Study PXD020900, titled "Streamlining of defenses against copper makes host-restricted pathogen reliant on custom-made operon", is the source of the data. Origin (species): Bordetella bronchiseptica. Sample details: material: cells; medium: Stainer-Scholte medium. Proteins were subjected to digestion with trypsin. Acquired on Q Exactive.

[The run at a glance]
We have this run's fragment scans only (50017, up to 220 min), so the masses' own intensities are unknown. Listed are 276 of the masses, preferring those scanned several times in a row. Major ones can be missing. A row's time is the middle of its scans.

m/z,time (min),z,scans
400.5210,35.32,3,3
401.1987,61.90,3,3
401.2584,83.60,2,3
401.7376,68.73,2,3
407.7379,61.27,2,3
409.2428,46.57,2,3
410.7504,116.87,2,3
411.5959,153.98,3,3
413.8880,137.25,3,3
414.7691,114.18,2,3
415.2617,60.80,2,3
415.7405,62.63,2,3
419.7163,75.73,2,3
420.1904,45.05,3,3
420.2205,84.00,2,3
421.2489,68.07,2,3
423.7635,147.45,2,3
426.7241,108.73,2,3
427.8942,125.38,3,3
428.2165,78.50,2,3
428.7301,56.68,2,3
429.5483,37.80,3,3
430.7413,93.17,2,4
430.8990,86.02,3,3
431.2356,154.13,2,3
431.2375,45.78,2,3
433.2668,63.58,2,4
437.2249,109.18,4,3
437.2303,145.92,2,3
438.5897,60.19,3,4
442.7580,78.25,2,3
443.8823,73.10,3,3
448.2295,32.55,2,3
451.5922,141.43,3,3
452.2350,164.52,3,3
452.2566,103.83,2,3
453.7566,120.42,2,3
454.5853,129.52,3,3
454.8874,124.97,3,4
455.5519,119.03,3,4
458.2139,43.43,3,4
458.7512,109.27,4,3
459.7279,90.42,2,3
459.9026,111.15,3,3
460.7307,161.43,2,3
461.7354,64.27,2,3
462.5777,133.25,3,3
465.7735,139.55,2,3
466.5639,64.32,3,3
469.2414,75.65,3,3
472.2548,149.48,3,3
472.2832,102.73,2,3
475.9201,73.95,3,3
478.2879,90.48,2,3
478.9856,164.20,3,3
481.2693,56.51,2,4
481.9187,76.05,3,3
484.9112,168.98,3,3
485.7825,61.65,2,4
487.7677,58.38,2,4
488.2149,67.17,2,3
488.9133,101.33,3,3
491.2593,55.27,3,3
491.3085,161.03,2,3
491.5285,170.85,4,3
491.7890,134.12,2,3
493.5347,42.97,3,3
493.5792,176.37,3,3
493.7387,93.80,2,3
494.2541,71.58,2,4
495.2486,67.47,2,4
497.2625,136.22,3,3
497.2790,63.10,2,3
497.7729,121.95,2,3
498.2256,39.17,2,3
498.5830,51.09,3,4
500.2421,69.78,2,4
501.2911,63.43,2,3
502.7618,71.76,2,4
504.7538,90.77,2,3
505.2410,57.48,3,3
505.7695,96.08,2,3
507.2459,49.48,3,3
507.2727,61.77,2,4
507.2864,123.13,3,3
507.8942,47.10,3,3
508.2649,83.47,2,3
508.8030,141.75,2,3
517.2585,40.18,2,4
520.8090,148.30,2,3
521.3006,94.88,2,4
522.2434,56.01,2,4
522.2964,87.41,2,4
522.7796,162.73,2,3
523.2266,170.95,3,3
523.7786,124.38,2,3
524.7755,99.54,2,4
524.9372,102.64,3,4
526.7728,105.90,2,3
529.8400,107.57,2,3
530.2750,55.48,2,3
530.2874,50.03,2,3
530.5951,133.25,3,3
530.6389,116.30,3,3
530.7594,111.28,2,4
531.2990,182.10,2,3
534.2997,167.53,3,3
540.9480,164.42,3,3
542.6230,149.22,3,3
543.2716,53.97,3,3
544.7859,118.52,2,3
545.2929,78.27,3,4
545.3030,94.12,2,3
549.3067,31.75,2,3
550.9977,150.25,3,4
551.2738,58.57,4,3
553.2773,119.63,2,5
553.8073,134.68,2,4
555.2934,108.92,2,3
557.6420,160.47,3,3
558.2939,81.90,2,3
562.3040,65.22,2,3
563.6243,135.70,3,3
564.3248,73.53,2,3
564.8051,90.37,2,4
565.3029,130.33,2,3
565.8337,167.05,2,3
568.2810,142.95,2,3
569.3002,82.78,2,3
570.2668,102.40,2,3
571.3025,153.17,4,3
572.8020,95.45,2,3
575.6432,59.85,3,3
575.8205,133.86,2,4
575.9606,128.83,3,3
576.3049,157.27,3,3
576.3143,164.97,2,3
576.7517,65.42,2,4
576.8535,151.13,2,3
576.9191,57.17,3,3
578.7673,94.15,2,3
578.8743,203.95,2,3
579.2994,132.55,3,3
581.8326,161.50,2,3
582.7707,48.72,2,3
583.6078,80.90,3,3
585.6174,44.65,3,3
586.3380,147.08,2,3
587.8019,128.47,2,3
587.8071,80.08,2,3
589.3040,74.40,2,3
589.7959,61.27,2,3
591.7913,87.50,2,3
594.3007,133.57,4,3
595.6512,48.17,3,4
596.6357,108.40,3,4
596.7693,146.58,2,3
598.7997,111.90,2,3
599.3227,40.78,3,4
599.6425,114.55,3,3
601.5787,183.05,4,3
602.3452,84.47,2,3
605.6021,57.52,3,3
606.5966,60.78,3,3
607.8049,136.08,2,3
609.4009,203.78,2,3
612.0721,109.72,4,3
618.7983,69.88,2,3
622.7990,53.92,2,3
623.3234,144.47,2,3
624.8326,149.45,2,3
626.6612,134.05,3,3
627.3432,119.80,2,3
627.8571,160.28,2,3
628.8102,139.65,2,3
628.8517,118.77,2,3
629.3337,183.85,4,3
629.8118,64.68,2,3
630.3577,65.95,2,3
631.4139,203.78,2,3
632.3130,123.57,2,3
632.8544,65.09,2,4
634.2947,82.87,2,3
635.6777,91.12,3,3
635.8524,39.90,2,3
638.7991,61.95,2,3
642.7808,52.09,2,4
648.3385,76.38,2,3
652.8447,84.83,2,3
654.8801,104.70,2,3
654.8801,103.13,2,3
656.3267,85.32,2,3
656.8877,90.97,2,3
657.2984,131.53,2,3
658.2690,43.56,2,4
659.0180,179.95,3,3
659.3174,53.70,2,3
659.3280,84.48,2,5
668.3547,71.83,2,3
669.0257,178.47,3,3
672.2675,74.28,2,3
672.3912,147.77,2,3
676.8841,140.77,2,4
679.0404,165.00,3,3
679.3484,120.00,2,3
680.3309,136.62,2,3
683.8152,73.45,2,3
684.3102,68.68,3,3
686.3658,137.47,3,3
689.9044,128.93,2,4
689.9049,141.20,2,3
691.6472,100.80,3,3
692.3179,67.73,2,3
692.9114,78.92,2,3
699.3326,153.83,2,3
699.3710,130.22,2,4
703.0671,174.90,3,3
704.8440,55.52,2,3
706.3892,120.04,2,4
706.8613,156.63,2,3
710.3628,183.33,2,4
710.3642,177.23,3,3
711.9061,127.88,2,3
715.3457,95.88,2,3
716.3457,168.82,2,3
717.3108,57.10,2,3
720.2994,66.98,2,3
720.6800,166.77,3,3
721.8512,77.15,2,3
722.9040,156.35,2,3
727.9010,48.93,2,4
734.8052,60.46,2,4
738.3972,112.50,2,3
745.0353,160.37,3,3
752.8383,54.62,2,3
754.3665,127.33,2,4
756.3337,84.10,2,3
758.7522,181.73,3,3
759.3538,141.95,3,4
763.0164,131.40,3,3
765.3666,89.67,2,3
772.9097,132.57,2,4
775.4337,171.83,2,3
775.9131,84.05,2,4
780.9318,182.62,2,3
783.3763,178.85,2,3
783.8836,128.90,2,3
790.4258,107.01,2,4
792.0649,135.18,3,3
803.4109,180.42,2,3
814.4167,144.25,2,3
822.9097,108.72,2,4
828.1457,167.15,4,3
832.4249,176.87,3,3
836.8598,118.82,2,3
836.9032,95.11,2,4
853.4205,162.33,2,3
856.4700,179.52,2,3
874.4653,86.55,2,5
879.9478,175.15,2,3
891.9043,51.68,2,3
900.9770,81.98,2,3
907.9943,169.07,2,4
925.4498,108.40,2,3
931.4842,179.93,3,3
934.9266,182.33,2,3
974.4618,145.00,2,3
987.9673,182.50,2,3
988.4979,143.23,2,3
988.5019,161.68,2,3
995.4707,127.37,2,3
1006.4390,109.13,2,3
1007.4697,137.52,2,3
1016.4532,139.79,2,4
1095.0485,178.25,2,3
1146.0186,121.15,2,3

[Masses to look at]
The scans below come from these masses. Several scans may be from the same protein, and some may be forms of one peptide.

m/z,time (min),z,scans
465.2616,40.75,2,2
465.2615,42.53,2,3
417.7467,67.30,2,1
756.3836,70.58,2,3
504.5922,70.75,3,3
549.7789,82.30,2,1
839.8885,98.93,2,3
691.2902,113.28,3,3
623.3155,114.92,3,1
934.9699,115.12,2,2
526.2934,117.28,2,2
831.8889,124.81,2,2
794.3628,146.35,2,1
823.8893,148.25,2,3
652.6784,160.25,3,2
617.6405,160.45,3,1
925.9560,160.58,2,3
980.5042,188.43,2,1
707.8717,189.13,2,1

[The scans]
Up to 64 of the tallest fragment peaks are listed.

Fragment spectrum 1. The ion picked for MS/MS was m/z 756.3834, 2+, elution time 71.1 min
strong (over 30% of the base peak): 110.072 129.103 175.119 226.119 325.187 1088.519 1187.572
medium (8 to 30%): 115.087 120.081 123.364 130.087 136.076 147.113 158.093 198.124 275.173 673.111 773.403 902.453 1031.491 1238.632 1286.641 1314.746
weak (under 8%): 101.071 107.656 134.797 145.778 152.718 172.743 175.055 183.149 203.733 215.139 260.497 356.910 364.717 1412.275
Labelled peaks: 175.119 -> y(1) +R | 773.403 -> y(6) | 902.453 -> y(7) +E | 1031.491 -> y(8) +E | 1088.519 -> y(9) +G | 1187.572 -> y(10) +V | 1286.641 -> y(11) +V | 226.119 -> b(2) +PQ | 325.187 -> b(3) +V | 158.093 -> y(1)-17 | 198.124 -> a(2) | 101.071 -> imm Q | 110.072 -> imm H | 136.076 -> imm Y
Putative IDs: {"PQVVGEEHYQVAR": "99%"}

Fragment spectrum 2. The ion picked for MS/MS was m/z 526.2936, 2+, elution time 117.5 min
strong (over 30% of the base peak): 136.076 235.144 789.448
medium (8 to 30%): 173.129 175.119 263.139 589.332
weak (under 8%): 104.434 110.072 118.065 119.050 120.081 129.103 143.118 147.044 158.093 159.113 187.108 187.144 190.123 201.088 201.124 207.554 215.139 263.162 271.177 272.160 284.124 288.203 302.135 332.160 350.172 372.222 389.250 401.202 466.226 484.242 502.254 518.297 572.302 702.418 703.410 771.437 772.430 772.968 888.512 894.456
Labelled peaks: 175.119 -> y(1) +R | 288.203 -> y(2) +I | 389.250 -> y(3) +T | 518.297 -> y(4) +E | 589.332 -> y(5) +A | 702.418 -> y(6) +L | 789.448 -> y(7) +S | 888.512 -> y(8) +V | 263.139 -> b(2) +YV | 350.172 -> b(3) +S | 158.093 -> y(1)-17 | 271.177 -> y(2)-17 | 372.222 -> y(3)-17 | 572.302 -> y(5)-17 | 771.437 -> y(7)-18 | 772.430 -> y(7)-17 | 332.160 -> b(3)-18 | 235.144 -> a(2) | 159.113 -> int VS-28 | 173.129 -> int SL-28 | 187.108 -> int VS | 187.144 -> int TI-28 | 201.088 -> int AE | 201.124 -> int SL | 215.139 -> int TI | 272.160 -> int SLA | 284.124 -> int AET-18 | 302.135 -> int AET | 401.202 -> int SLAE | 136.076 -> imm Y
Putative IDs: {"YVSLAETIR": "99%"}

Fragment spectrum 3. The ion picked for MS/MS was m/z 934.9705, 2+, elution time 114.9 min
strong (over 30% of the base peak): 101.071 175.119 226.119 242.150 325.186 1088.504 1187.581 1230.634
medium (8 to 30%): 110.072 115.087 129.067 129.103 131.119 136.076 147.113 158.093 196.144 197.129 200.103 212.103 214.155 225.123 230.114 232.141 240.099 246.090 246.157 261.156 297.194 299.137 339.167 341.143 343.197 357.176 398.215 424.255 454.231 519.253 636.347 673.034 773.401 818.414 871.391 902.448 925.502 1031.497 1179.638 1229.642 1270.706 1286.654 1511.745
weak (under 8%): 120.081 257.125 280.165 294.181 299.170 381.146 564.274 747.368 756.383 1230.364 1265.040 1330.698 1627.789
Labelled peaks: 175.119 -> y(1) +R | 246.157 -> y(2) +A | 636.347 -> y(5) +YQV | 773.401 -> y(6) +H | 902.448 -> y(7) +E | 1031.497 -> y(8) +E | 1088.504 -> y(9) +G | 1187.581 -> y(10) +V | 1286.654 -> y(11) +V | 1511.745 -> y(13) +PQ | 756.383 -> y(13)^2 | 242.150 -> b(2) +QL | 357.176 -> b(3) +D | 454.231 -> b(4) +P | 158.093 -> y(1)-17 | 747.368 -> y(13)-18^2 | 225.123 -> b(2)-17 | 339.167 -> b(3)-18 | 564.274 -> b(5)-18 | 101.071 -> a(1) | 214.155 -> a(2) | 226.119 -> int PQ | 299.170 -> int QVA | 325.186 -> int PQV | 341.143 -> int DPQ | 424.255 -> int PQVV | 110.072 -> imm H | 136.076 -> imm Y
Putative IDs: {"QLDPQVVGEEHYQVAR isolated at M+1": "99%"}

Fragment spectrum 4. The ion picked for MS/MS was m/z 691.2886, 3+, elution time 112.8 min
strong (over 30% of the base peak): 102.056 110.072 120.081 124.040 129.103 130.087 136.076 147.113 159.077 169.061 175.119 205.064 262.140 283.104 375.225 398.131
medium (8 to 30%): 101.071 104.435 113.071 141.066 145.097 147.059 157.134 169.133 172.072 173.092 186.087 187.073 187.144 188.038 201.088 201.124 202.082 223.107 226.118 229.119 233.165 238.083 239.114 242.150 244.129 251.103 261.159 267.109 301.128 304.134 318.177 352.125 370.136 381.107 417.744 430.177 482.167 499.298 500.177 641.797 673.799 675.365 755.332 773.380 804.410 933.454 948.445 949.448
Labelled peaks: 147.113 -> y(1) +K | 262.140 -> y(2) +D | 375.225 -> y(3) +L | 675.365 -> y(6) +SNV | 804.410 -> y(7) +E | 933.454 -> y(8) +E | 673.799 -> y(11)^2 +HEM[Oxidation] | 755.332 -> y(12)^2 +Y | 187.073 -> b(2) +EG | 129.103 -> y(1)-18 | 130.087 -> y(1)-17 | 244.129 -> y(2)-18 | 641.797 -> y(11)-64^2 | 169.061 -> b(2)-18 | 283.104 -> b(3)-18 | 398.131 -> b(4)-18 | 102.056 -> a(1) | 159.077 -> a(2) | 172.072 -> int GN | 201.124 -> int LD-28 | 202.082 -> int SN | 229.119 -> int LD | 239.114 -> int HE-28 | 267.109 -> int HE | 301.128 -> int YH | 110.072 -> imm H | 120.081 -> imm F | 136.076 -> imm Y
Putative IDs: {"EGNDFYHEM[Oxidation]EESNVLDK": "99%"}
Another precursor seems to contribute: GM[Oxidation]VQGMDDIVGGGK/2 at m/z 690.32, with 205.064 -> b(2) | 261.159 -> y(3) | 304.134 -> b(3) | 318.177 -> y(4) | 948.445 -> y(10)

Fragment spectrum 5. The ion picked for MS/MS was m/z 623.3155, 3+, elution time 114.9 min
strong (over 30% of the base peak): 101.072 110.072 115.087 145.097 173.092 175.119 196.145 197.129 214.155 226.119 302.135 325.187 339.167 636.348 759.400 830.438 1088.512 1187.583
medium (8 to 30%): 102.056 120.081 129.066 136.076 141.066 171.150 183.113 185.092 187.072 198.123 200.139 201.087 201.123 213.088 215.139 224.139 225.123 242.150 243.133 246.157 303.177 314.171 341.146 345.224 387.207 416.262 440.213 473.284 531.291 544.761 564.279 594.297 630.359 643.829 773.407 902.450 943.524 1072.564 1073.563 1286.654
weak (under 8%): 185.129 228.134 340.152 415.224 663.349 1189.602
Against scan 1, the neutral mass is about 356.17 Da heavier. Shared peaks include that scan's y(1), y(6), y(7), y(9), y(10) and y(11).
Labelled peaks: 175.119 -> y(1) +R | 246.157 -> y(2) +A | 345.224 -> y(3) +V | 473.284 -> y(4) +Q | 636.348 -> y(5) +Y | 773.407 -> y(6) +H | 387.207 -> y(6)^2 | 902.450 -> y(7) +E | 1088.512 -> y(9) +GE | 544.761 -> y(9)^2 | 1187.583 -> y(10) +V | 594.297 -> y(10)^2 | 1286.654 -> y(11) +V | 643.829 -> y(11)^2 | 242.150 -> b(2) +QL | 224.139 -> b(2)-18 | 225.123 -> b(2)-17 | 339.167 -> b(3)-18 | 340.152 -> b(3)-17 | 564.279 -> b(5)-18 | 663.349 -> b(6)-18 | 101.072 -> a(1) | 214.155 -> a(2) | 325.187 -> int PQV | 341.146 -> int DPQ | 440.213 -> int DPQV | 102.056 -> imm E | 110.072 -> imm H | 136.076 -> imm Y
Putative IDs: {"QLDPQVVGEEHYQVAR": "99%"}

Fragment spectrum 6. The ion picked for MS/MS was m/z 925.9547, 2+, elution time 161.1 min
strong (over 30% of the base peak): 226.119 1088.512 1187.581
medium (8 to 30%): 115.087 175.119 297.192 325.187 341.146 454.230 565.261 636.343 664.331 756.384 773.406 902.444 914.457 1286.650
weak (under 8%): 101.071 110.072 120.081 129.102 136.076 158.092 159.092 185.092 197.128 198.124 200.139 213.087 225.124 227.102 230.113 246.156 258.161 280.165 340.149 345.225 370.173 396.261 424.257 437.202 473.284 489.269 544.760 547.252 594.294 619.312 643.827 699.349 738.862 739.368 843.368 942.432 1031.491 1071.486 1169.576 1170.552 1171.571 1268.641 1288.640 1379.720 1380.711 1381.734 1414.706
Relative to scan 5, this peptide measures about 17.03 Da lighter. Shared peaks include that scan's y(6), y(7), y(9), y(9)^2, y(10), y(10)^2, y(11) and y(11)^2. Shifted by that mass: that scan's b(2) to 225.124.
Labelled peaks: 175.119 -> y(1) +R | 246.156 -> y(2) +A | 345.225 -> y(3) +V | 473.284 -> y(4) +Q | 636.343 -> y(5) +Y | 773.406 -> y(6) +H | 902.444 -> y(7) +E | 1031.491 -> y(8) +E | 1088.512 -> y(9) +G | 544.760 -> y(9)^2 | 1187.581 -> y(10) +V | 594.294 -> y(10)^2 | 1286.650 -> y(11) +V | 643.827 -> y(11)^2 | 1414.706 -> y(12) +Q | 756.384 -> y(13)^2 +P | 225.124 -> b(2) +[Gln->pyro-Glu]-QL | 340.149 -> b(3) +D | 437.202 -> b(4) +P | 565.261 -> b(5) +Q | 664.331 -> b(6) +V | 158.092 -> y(1)-17 | 1071.486 -> y(9)-17 | 1169.576 -> y(10)-18 | 1170.552 -> y(10)-17 | 1268.641 -> y(11)-18 | 699.349 -> y(12)-17^2 | 547.252 -> b(5)-18 | 197.128 -> a(2) | 185.092 -> int DP-28 | 198.124 -> int PQ-28 | 213.087 -> int DP | 226.119 -> int PQ | 325.187 -> int PQV | 341.146 -> int DPQ | 424.257 -> int PQVV | 454.230 -> int LDPQ | 101.071 -> imm Q | 110.072 -> imm H | 136.076 -> imm Y
Putative IDs: {"[Gln->pyro-Glu]-QLDPQVVGEEHYQVAR": "99%"}

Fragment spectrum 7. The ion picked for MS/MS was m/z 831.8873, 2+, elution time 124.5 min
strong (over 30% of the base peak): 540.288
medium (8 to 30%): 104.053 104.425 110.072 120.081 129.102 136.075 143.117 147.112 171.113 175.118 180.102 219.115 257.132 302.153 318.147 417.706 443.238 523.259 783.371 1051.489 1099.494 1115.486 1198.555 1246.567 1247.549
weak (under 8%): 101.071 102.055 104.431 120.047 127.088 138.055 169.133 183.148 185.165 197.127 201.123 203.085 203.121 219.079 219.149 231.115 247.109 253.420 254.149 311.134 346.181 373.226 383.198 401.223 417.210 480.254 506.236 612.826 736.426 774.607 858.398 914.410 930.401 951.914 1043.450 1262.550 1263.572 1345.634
Labelled peaks: 175.118 -> y(1) +R | 346.181 -> y(3) +GN | 443.238 -> y(4) +P | 540.288 -> y(5) +P | 783.371 -> y(7) +NE | 914.410 -> y(8) +M | 1099.494 -> y(10) +GQ | 1246.567 -> y(11) +F | 1345.634 -> y(12) +V | 171.113 -> b(2) +VA | 318.147 -> b(3) +M[Oxidation] | 417.210 -> b(4) +V | 523.259 -> y(5)-17 | 254.149 -> b(3)-64 | 143.117 -> a(2) | 219.079 -> int AM[Oxidation] | 219.115 -> int M[Oxidation]V-28 | 247.109 -> int M[Oxidation]V | 101.071 -> imm Q | 102.055 -> imm E | 104.053 -> imm M | 120.081 -> imm F
Putative IDs: {"VAM[Oxidation]VFGQMNEPPGNR": "95%", "VAMVFGQM[Oxidation]NEPPGNR": "5%"}

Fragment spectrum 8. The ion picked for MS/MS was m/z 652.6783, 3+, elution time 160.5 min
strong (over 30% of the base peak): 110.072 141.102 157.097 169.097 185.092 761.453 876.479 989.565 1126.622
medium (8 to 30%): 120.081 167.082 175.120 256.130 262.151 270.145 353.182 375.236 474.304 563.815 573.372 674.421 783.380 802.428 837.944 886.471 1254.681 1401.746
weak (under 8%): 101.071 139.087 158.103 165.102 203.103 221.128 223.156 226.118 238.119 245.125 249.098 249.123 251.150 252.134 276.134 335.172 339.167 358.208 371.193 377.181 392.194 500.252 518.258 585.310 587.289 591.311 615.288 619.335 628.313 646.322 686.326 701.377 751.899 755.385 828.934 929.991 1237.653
Labelled peaks: 175.120 -> y(1) +R | 262.151 -> y(2) +S | 375.236 -> y(3) +L | 474.304 -> y(4) +V | 573.372 -> y(5) +V | 674.421 -> y(6) +T | 761.453 -> y(7) +S | 876.479 -> y(8) +D | 989.565 -> y(9) +L | 1126.622 -> y(10) +H | 563.815 -> y(10)^2 | 1254.681 -> y(11) +Q | 1401.746 -> y(12) +F | 701.377 -> y(12)^2 | 751.899 -> y(13)^2 +T | 802.428 -> y(14)^2 +T | 837.944 -> y(15)^2 +A | 886.471 -> y(16)^2 +P | 929.991 -> y(17)^2 +S | 185.092 -> b(2) +PS | 353.182 -> b(4) +PA | 245.125 -> y(2)-17 | 358.208 -> y(3)-17 | 1237.653 -> y(11)-17 | 619.335 -> y(11)-17^2 | 828.934 -> y(15)-18^2 | 167.082 -> b(2)-18 | 335.172 -> b(4)-18 | 157.097 -> a(2) | 141.102 -> int PA-28 | 169.097 -> int PA | 203.103 -> int TT | 221.128 -> int TF-28 | 223.156 -> int HL-28 | 238.119 -> int SPA-18 | 249.123 -> int TF | 251.150 -> int HL | 252.134 -> int PAT-18 | 256.130 -> int SPA | 270.145 -> int PAT | 276.134 -> int FQ | 371.193 -> int PATT | 377.181 -> int TFQ | 518.258 -> int PATTF | 646.322 -> int PATTFQ | 101.071 -> imm Q | 110.072 -> imm H | 120.081 -> imm F | 158.103 -> a(2) iso1
Putative IDs: {"PSPATTFQHLDSTVVLSR": "99%"}

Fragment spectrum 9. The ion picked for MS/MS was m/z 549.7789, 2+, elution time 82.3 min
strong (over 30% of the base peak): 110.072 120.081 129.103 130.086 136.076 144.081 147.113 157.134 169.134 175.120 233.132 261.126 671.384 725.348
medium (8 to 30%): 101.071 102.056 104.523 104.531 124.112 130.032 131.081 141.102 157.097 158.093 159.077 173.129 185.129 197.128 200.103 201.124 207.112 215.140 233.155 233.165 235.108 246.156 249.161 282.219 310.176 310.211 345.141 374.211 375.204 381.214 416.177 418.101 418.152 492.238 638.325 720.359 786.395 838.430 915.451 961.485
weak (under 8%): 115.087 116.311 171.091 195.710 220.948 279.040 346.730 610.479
Labelled peaks: 147.113 -> y(1) +K | 310.176 -> y(2) +Y | 381.214 -> y(3) +A | 725.348 -> y(6) +SEQ | 838.430 -> y(7) +L | 261.126 -> b(2) +M[Oxidation]L | 374.211 -> b(3) +L | 129.103 -> y(1)-18 | 130.086 -> y(1)-17 | 197.128 -> b(2)-64 | 310.211 -> b(3)-64 | 233.132 -> a(2) | 345.141 -> int SEQ | 416.177 -> int SEQA | 101.071 -> imm Q | 102.056 -> imm E | 136.076 -> imm Y
Putative IDs: {"M[Oxidation]LLSEQAYK": "99%"}

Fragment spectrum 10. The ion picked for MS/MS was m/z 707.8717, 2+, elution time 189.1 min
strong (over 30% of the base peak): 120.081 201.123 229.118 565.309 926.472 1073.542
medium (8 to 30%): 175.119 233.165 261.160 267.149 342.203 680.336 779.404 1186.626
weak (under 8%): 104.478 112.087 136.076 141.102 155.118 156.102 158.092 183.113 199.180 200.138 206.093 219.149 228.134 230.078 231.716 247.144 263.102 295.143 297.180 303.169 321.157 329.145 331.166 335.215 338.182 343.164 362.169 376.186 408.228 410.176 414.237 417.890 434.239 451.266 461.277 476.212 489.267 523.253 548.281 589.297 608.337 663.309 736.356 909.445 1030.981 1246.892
Labelled peaks: 175.119 -> y(1) +R | 338.182 -> y(2) +Y | 451.266 -> y(3) +I | 565.309 -> y(4) +N | 680.336 -> y(5) +D | 779.404 -> y(6) +V | 926.472 -> y(7) +F | 1073.542 -> y(8) +F | 1186.626 -> y(9) +L | 229.118 -> b(2) +DI | 342.203 -> b(3) +L | 489.267 -> b(4) +F | 158.092 -> y(1)-17 | 321.157 -> y(2)-17 | 434.239 -> y(3)-17 | 548.281 -> y(4)-17 | 663.309 -> y(5)-17 | 909.445 -> y(7)-17 | 201.123 -> a(2) | 461.277 -> a(4) | 200.138 -> int NI-28 | 219.149 -> int FV-28 | 228.134 -> int NI | 230.078 -> int DN | 233.165 -> int LF-28 | 247.144 -> int FV | 261.160 -> int LF | 267.149 -> int FF-28 | 295.143 -> int FF | 329.145 -> int VDN | 362.169 -> int FVD | 408.228 -> int LFF | 476.212 -> int FVDN | 112.087 -> imm R-17 | 120.081 -> imm F | 136.076 -> imm Y
Putative IDs: {"DILFFVDNIYR": "99%"}

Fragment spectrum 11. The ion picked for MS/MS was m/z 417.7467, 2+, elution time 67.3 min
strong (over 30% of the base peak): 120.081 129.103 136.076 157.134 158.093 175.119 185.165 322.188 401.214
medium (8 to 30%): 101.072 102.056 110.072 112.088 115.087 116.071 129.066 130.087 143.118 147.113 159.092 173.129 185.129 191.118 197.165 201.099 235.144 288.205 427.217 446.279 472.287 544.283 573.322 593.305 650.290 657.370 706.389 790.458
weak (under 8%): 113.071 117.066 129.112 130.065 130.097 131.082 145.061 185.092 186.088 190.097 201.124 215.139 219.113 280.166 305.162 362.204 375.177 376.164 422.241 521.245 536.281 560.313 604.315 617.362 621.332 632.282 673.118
Labelled peaks: 175.119 -> y(1) +R | 322.188 -> y(2) +F | 536.281 -> y(4) +VD | 593.305 -> y(5) +G | 706.389 -> y(6) +L | 158.093 -> y(1)-17 | 305.162 -> y(2)-17 | 112.088 -> imm R-17 | 120.081 -> imm F | 129.112 -> imm R
Putative IDs: {"KLGVDFR": "95%"}

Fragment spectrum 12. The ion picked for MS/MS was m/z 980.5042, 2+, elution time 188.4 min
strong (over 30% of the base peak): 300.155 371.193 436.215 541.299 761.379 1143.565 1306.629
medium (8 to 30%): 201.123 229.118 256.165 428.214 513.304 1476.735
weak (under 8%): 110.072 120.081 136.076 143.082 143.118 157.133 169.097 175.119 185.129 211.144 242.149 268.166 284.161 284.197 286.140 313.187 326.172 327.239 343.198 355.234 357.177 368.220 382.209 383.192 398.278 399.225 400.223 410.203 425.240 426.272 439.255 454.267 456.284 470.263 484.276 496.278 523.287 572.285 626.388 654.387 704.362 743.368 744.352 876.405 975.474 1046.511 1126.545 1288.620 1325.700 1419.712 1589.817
Labelled peaks: 175.119 -> y(1) +R | 436.215 -> y(4) +SSS | 761.379 -> y(7) +PLD | 876.405 -> y(8) +D | 975.474 -> y(9) +V | 1046.511 -> y(10) +A | 1143.565 -> y(11) +P | 572.285 -> y(11)^2 | 1306.629 -> y(12) +Y | 1419.712 -> y(13) +I | 1476.735 -> y(14) +G | 1589.817 -> y(15) +L | 229.118 -> b(2) +DI | 300.155 -> b(3) +A | 371.193 -> b(4) +A | 484.276 -> b(5) +L | 541.299 -> b(6) +G | 654.387 -> b(7) +I | 743.368 -> y(7)-18 | 744.352 -> y(7)-17 | 1126.545 -> y(11)-17 | 1288.620 -> y(12)-18 | 523.287 -> b(6)-18 | 201.123 -> a(2) | 343.198 -> a(4) | 456.284 -> a(5) | 513.304 -> a(6) | 626.388 -> a(7) | 143.082 -> int AA | 157.133 -> int IA-28 | 169.097 -> int PA | 185.129 -> int IA | 211.144 -> int PL | 242.149 -> int ALG | 256.165 -> int IAA | 268.166 -> int PAV | 284.197 -> int LGI | 286.140 -> int AVD | 313.187 -> int AALG | 326.172 -> int DPL | 355.234 -> int ALGI | 383.192 -> int PAVD | 425.240 -> int VDPL | 136.076 -> imm Y
Putative IDs: {"DIAALGIYPAVDPLDSSSR": "99%"}

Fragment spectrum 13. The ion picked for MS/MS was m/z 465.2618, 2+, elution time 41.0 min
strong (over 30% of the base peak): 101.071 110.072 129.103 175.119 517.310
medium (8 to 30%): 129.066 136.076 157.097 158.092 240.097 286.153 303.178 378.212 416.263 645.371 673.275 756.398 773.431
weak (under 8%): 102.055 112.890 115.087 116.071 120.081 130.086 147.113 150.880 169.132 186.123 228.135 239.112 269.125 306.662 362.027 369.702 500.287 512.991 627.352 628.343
Labelled peaks: 175.119 -> y(1) +R | 303.178 -> y(2) +Q | 416.263 -> y(3) +L | 517.310 -> y(4) +T | 645.371 -> y(5) +Q | 773.431 -> y(6) +Q | 157.097 -> b(2) +GV | 627.352 -> b(6) | 158.092 -> y(1)-17 | 286.153 -> y(2)-17 | 500.287 -> y(4)-17 | 628.343 -> y(5)-17 | 756.398 -> y(6)-17 | 378.212 -> y(6)-18^2 | 129.103 -> a(2) | 228.135 -> int VQ | 101.071 -> imm Q
Putative IDs: {"GVQQTLQR": "99%"}

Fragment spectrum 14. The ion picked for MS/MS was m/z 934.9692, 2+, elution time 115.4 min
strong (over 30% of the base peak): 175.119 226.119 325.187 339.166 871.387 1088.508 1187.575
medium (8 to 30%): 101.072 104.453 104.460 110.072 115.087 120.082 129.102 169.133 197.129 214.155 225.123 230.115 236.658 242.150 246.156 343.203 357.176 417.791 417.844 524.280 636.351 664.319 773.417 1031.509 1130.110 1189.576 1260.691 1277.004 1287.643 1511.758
Labelled peaks: 175.119 -> y(1) +R | 246.156 -> y(2) +A | 636.351 -> y(5) +YQV | 773.417 -> y(6) +H | 1088.508 -> y(9) +GEE | 1187.575 -> y(10) +V | 1511.758 -> y(13) +PQV | 242.150 -> b(2) +QL | 357.176 -> b(3) +D | 225.123 -> b(2)-17 | 339.166 -> b(3)-18 | 664.319 -> b(6)-17 | 101.072 -> a(1) | 214.155 -> a(2) | 226.119 -> int PQ | 325.187 -> int PQV | 110.072 -> imm H
Putative IDs: {"QLDPQVVGEEHYQVAR isolated at M+1": "99%"}

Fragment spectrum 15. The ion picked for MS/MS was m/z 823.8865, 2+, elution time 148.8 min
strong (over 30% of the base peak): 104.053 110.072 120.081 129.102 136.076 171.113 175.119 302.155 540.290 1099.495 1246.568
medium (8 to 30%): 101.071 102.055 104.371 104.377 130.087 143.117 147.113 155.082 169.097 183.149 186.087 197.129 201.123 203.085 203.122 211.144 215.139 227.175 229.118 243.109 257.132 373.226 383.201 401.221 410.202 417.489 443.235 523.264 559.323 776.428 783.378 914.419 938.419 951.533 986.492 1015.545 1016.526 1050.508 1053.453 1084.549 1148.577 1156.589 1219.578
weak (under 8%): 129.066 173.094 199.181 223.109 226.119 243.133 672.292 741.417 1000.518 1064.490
Against scan 7, this peptide measures about 16.00 Da lighter. Shared peaks include scan 7's b(2), y(1), y(4), y(5), y(7), y(8), y(10) and y(11).
Labelled peaks: 175.119 -> y(1) +R | 443.235 -> y(4) +PGN | 540.290 -> y(5) +P | 783.378 -> y(7) +NE | 914.419 -> y(8) +M | 1099.495 -> y(10) +GQ | 1246.568 -> y(11) +F | 171.113 -> b(2) +VA | 302.155 -> b(3) +M | 401.221 -> b(4) +V | 523.264 -> y(5)-17 | 143.117 -> a(2) | 373.226 -> a(4) | 155.082 -> int PG | 186.087 -> int GQ | 203.085 -> int AM | 101.071 -> imm Q | 102.055 -> imm E | 104.053 -> imm M | 120.081 -> imm F
Putative IDs: {"VAMVFGQMNEPPGNR": "90%"}

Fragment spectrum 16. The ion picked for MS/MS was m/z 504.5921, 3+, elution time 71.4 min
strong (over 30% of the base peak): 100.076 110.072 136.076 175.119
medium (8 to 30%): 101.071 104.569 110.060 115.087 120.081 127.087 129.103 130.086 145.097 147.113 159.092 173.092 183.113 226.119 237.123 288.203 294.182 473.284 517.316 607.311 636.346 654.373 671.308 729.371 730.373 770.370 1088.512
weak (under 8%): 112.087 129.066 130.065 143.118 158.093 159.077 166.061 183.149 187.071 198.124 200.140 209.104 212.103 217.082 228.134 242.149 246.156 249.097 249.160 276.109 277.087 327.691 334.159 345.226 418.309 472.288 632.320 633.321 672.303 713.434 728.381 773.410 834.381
Same neutral mass as scan 1, in a different charge state and at about the same time. The peaks in common include that scan's b(2), y(1), y(6) and y(9).
Labelled peaks: 175.119 -> y(1) +R | 246.156 -> y(2) +A | 345.226 -> y(3) +V | 473.284 -> y(4) +Q | 636.346 -> y(5) +Y | 773.410 -> y(6) +H | 1088.512 -> y(9) +GEE | 226.119 -> b(2) +PQ | 158.093 -> y(1)-17 | 198.124 -> a(2) | 101.071 -> imm Q | 110.072 -> imm H | 112.087 -> imm R-17 | 136.076 -> imm Y
Putative IDs: {"PQVVGEEHYQVAR": "99%"}

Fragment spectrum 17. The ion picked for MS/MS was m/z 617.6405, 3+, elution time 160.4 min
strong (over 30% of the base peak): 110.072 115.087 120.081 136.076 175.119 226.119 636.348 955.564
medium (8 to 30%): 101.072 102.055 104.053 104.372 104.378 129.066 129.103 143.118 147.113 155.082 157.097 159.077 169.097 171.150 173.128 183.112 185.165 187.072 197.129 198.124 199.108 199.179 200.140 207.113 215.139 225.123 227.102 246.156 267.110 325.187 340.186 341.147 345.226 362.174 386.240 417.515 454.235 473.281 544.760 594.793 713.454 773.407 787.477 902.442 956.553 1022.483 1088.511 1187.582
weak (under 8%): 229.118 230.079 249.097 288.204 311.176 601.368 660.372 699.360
Same neutral mass as scan 6, at another charge. Recurring here: scan 6's y(3), y(4), y(5), y(6), y(7), y(9), y(9)^2 and y(10).
Labelled peaks: 175.119 -> y(1) +R | 246.156 -> y(2) +A | 345.226 -> y(3) +V | 473.281 -> y(4) +Q | 636.348 -> y(5) +Y | 773.407 -> y(6) +H | 902.442 -> y(7) +E | 1088.511 -> y(9) +GE | 544.760 -> y(9)^2 | 1187.582 -> y(10) +V | 225.123 -> b(2) +[Gln->pyro-Glu]-QL | 207.113 -> b(2)-18 | 197.129 -> a(2) | 325.187 -> int PQV | 341.147 -> int DPQ | 101.072 -> imm Q | 102.055 -> imm E | 110.072 -> imm H | 136.076 -> imm Y
Putative IDs: {"[Gln->pyro-Glu]-QLDPQVVGEEHYQVAR": "99%"}

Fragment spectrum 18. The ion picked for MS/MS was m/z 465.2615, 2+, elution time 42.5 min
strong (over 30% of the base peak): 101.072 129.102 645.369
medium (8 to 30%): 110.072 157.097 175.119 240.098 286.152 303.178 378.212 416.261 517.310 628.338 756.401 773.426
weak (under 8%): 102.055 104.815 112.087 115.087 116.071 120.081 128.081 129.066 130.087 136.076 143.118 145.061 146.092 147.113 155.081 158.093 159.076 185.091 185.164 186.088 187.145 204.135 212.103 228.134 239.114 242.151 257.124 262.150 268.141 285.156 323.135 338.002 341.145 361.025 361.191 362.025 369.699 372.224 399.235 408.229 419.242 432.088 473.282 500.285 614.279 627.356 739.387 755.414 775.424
Same precursor as scan 13, but 2 min later. Recurring here: scan 13's b(2), y(1), y(2), y(3), y(4), y(5) and y(6).
Labelled peaks: 175.119 -> y(1) +R | 303.178 -> y(2) +Q | 416.261 -> y(3) +L | 517.310 -> y(4) +T | 645.369 -> y(5) +Q | 773.426 -> y(6) +Q | 157.097 -> b(2) +GV | 285.156 -> b(3) +Q | 158.093 -> y(1)-17 | 286.152 -> y(2)-17 | 399.235 -> y(3)-17 | 500.285 -> y(4)-17 | 628.338 -> y(5)-17 | 756.401 -> y(6)-17 | 378.212 -> y(6)-18^2 | 129.102 -> a(2) | 228.134 -> int VQ | 242.151 -> int LQ | 257.124 -> int QQ | 101.072 -> imm Q | 112.087 -> imm R-17
Putative IDs: {"GVQQTLQR": "99%"}

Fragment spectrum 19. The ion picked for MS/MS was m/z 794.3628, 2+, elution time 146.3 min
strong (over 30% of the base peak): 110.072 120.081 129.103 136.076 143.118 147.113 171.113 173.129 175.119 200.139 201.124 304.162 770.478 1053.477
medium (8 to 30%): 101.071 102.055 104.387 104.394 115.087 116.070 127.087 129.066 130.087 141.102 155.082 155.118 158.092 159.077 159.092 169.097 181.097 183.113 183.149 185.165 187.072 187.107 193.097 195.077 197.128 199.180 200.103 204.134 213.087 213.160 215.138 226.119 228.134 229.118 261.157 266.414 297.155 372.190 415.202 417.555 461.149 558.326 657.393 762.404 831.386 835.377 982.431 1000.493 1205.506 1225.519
Labelled peaks: none made
Putative IDs: unidentified

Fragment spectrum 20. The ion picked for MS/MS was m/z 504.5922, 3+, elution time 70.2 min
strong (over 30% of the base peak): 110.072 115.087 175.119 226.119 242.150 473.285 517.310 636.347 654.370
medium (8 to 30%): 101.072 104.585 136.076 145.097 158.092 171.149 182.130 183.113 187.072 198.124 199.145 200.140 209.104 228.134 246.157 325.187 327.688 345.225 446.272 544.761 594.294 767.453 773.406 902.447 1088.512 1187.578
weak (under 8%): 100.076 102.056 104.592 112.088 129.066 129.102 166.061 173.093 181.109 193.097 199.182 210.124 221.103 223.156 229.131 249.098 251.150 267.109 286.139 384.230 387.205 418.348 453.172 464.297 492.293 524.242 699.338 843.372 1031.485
Same precursor as scan 16. The peaks in common include scan 16's b(2), y(1), y(2), y(3), y(4), y(5), y(6) and y(9).
Labelled peaks: 175.119 -> y(1) +R | 246.157 -> y(2) +A | 345.225 -> y(3) +V | 473.285 -> y(4) +Q | 636.347 -> y(5) +Y | 773.406 -> y(6) +H | 387.205 -> y(6)^2 | 902.447 -> y(7) +E | 1031.485 -> y(8) +E | 1088.512 -> y(9) +G | 544.761 -> y(9)^2 | 1187.578 -> y(10) +V | 594.294 -> y(10)^2 | 226.119 -> b(2) +PQ | 325.187 -> b(3) +V | 158.092 -> y(1)-17 | 229.131 -> y(2)-17 | 699.338 -> y(12)-17^2 | 198.124 -> a(2) | 171.149 -> int VV-28 | 187.072 -> int GE | 199.145 -> int VV | 200.140 -> int QV-28 | 228.134 -> int QV | 249.098 -> int EH-18 | 267.109 -> int EH | 286.139 -> int VGE | 453.172 -> int GEEH | 101.072 -> imm Q | 102.056 -> imm E | 110.072 -> imm H | 112.088 -> imm R-17 | 136.076 -> imm Y
Putative IDs: {"PQVVGEEHYQVAR": "99%"}

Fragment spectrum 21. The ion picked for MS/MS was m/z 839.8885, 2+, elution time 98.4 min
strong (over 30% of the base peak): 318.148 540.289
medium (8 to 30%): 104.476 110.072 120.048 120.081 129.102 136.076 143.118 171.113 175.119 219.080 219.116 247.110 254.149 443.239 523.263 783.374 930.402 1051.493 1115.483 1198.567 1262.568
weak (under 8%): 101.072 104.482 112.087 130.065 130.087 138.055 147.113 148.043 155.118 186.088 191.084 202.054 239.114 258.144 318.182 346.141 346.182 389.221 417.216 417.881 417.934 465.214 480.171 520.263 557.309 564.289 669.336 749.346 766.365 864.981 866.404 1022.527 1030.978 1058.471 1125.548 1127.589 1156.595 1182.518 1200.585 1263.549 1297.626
Compared with scan 7, this peptide measures about 16.00 Da heavier. The peaks in common include scan 7's b(2), b(3), b(4), y(1), y(3), y(4), y(5) and y(7). Moved by the same mass: scan 7's y(8) to 930.402, y(10) to 1115.483, y(11) to 1262.568.
Labelled peaks: 175.119 -> y(1) +R | 346.182 -> y(3) +GN | 443.239 -> y(4) +P | 540.289 -> y(5) +P | 669.336 -> y(6) +E | 783.374 -> y(7) +N | 930.402 -> y(8) +M[Oxidation] | 1058.471 -> y(9) +Q | 1115.483 -> y(10) +G | 1262.568 -> y(11) +F | 171.113 -> b(2) +VA | 318.148 -> b(3) +M[Oxidation] | 417.216 -> b(4) +V | 564.289 -> b(5) +F | 523.263 -> y(5)-17 | 1051.493 -> y(10)-64 | 1198.567 -> y(11)-64 | 1297.626 -> y(12)-64 | 254.149 -> b(3)-64 | 557.309 -> b(6)-64 | 143.118 -> a(2) | 389.221 -> a(4) | 186.088 -> int GQ | 191.084 -> int AM[Oxidation]-28 | 219.080 -> int AM[Oxidation] | 219.116 -> int M[Oxidation]V-28 | 247.110 -> int M[Oxidation]V | 465.214 -> int AM[Oxidation]VF | 101.072 -> imm Q | 112.087 -> imm R-17 | 120.081 -> imm F
Putative IDs: {"VAM[Oxidation]VFGQM[Oxidation]NEPPGNR": "99%"}

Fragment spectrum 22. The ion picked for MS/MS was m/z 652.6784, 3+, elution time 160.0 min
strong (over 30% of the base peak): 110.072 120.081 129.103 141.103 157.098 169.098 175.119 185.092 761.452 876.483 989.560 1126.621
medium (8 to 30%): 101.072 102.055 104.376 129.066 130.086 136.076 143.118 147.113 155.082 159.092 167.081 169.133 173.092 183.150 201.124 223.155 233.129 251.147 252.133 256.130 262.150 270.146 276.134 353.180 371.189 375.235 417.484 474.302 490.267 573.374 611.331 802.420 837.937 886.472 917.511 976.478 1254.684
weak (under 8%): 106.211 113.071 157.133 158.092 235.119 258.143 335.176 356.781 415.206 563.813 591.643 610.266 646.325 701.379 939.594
Same precursor as scan 8. Recurring here: scan 8's y(9), y(10), y(10)^2, y(11), y(12)^2, y(14)^2, y(15)^2 and y(16)^2.
Labelled peaks: 175.119 -> y(1) +R | 262.150 -> y(2) +S | 375.235 -> y(3) +L | 474.302 -> y(4) +V | 573.374 -> y(5) +V | 761.452 -> y(7) +ST | 876.483 -> y(8) +D | 989.560 -> y(9) +L | 1126.621 -> y(10) +H | 563.813 -> y(10)^2 | 1254.684 -> y(11) +Q | 701.379 -> y(12)^2 +F | 802.420 -> y(14)^2 +TT | 837.937 -> y(15)^2 +A | 886.472 -> y(16)^2 +P | 185.092 -> b(2) +PS | 353.180 -> b(4) +PA | 158.092 -> y(1)-17 | 167.081 -> b(2)-18 | 335.176 -> b(4)-18 | 157.098 -> a(2) | 141.103 -> int PA-28 | 155.082 -> int AT-18 | 169.098 -> int PA | 173.092 -> int AT | 201.124 -> int TV | 252.133 -> int PAT-18 | 256.130 -> int SPA | 270.146 -> int PAT | 276.134 -> int FQ | 371.189 -> int PATT | 101.072 -> imm Q | 110.072 -> imm H | 120.081 -> imm F
Putative IDs: {"PSPATTFQHLDSTVVLSR": "99%"}

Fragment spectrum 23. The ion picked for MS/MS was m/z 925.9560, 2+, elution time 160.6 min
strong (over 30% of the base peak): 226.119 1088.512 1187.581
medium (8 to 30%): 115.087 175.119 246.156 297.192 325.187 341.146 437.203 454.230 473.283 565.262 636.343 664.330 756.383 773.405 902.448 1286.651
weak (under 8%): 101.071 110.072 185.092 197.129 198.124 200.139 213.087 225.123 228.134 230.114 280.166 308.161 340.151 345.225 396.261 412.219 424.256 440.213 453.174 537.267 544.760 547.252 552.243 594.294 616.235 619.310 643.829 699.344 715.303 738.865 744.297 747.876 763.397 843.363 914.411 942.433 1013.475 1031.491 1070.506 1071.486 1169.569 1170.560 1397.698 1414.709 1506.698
The same neutral mass as scan 17, in a different charge state and at about the same time. The peaks in common include that scan's y(3), y(4), y(5), y(6), y(7), y(9), y(9)^2 and y(10).
Labelled peaks: 175.119 -> y(1) +R | 246.156 -> y(2) +A | 345.225 -> y(3) +V | 473.283 -> y(4) +Q | 636.343 -> y(5) +Y | 773.405 -> y(6) +H | 902.448 -> y(7) +E | 1031.491 -> y(8) +E | 1088.512 -> y(9) +G | 544.760 -> y(9)^2 | 1187.581 -> y(10) +V | 594.294 -> y(10)^2 | 1286.651 -> y(11) +V | 643.829 -> y(11)^2 | 1414.709 -> y(12) +Q | 756.383 -> y(13)^2 +P | 225.123 -> b(2) +[Gln->pyro-Glu]-QL | 340.151 -> b(3) +D | 437.203 -> b(4) +P | 565.262 -> b(5) +Q | 664.330 -> b(6) +V | 763.397 -> b(7) +V | 1506.698 -> b(13) | 1013.475 -> y(8)-18 | 1070.506 -> y(9)-18 | 1071.486 -> y(9)-17 | 1169.569 -> y(10)-18 | 1170.560 -> y(10)-17 | 699.344 -> y(12)-17^2 | 747.876 -> y(13)-17^2 | 547.252 -> b(5)-18 | 197.129 -> a(2) | 537.267 -> a(5) | 185.092 -> int DP-28 | 198.124 -> int PQ-28 | 200.139 -> int QV-28 | 213.087 -> int DP | 226.119 -> int PQ | 228.134 -> int QV | 325.187 -> int PQV | 341.146 -> int DPQ | 424.256 -> int PQVV | 440.213 -> int DPQV | 453.174 -> int GEEH | 454.230 -> int LDPQ | 101.071 -> imm Q | 110.072 -> imm H
Putative IDs: {"[Gln->pyro-Glu]-QLDPQVVGEEHYQVAR": "99%"}

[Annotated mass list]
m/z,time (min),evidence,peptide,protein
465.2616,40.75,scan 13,GVQQTLQR,atpD
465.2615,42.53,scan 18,GVQQTLQR,atpD
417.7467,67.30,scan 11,KLGVDFR,nuoE
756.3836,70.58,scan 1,PQVVGEEHYQVAR,atpD
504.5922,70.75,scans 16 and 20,PQVVGEEHYQVAR,atpD
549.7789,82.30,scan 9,M[Oxidation]LLSEQAYK,nuoE
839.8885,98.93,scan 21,VAM[Oxidation]VFGQM[Oxidation]NEPPGNR,atpD
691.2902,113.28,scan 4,EGNDFYHEM[Oxidation]EESNVLDK,atpD
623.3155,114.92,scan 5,QLDPQVVGEEHYQVAR,atpD
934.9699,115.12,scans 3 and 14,QLDPQVVGEEHYQVAR isolated at M+1,atpD
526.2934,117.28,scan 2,YVSLAETIR,atpD
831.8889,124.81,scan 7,VAM[Oxidation]VFGQMNEPPGNR (site uncertain),atpD
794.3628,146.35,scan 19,unassigned,-
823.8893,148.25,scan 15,VAMVFGQMNEPPGNR,atpD
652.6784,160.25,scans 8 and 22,PSPATTFQHLDSTVVLSR,atpD
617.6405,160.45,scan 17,[Gln->pyro-Glu]-QLDPQVVGEEHYQVAR,atpD
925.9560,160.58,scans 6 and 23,[Gln->pyro-Glu]-QLDPQVVGEEHYQVAR,atpD
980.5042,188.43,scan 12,DIAALGIYPAVDPLDSSSR,atpD
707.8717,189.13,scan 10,DILFFVDNIYR,atpD

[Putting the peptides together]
- Scans 1, 2, 3, 4, 5, 6, 7, 8, 10, 12, 13, 14, 15, 16, 17, 18, 20, 21, 22 and 23: 9 peptides of ATP synthase subunit beta (atpD, Q7WEM9). These scans cover residues 191-222, 242-252, 312-372 and 423-431 of its 466 residues.
- Scans 9 and 11: 2 peptides of NADH-quinone oxidoreductase, E subunit (nuoE, A0ABR4RPJ9). These scans cover residues 1-9 and 103-109 of its 164 residues.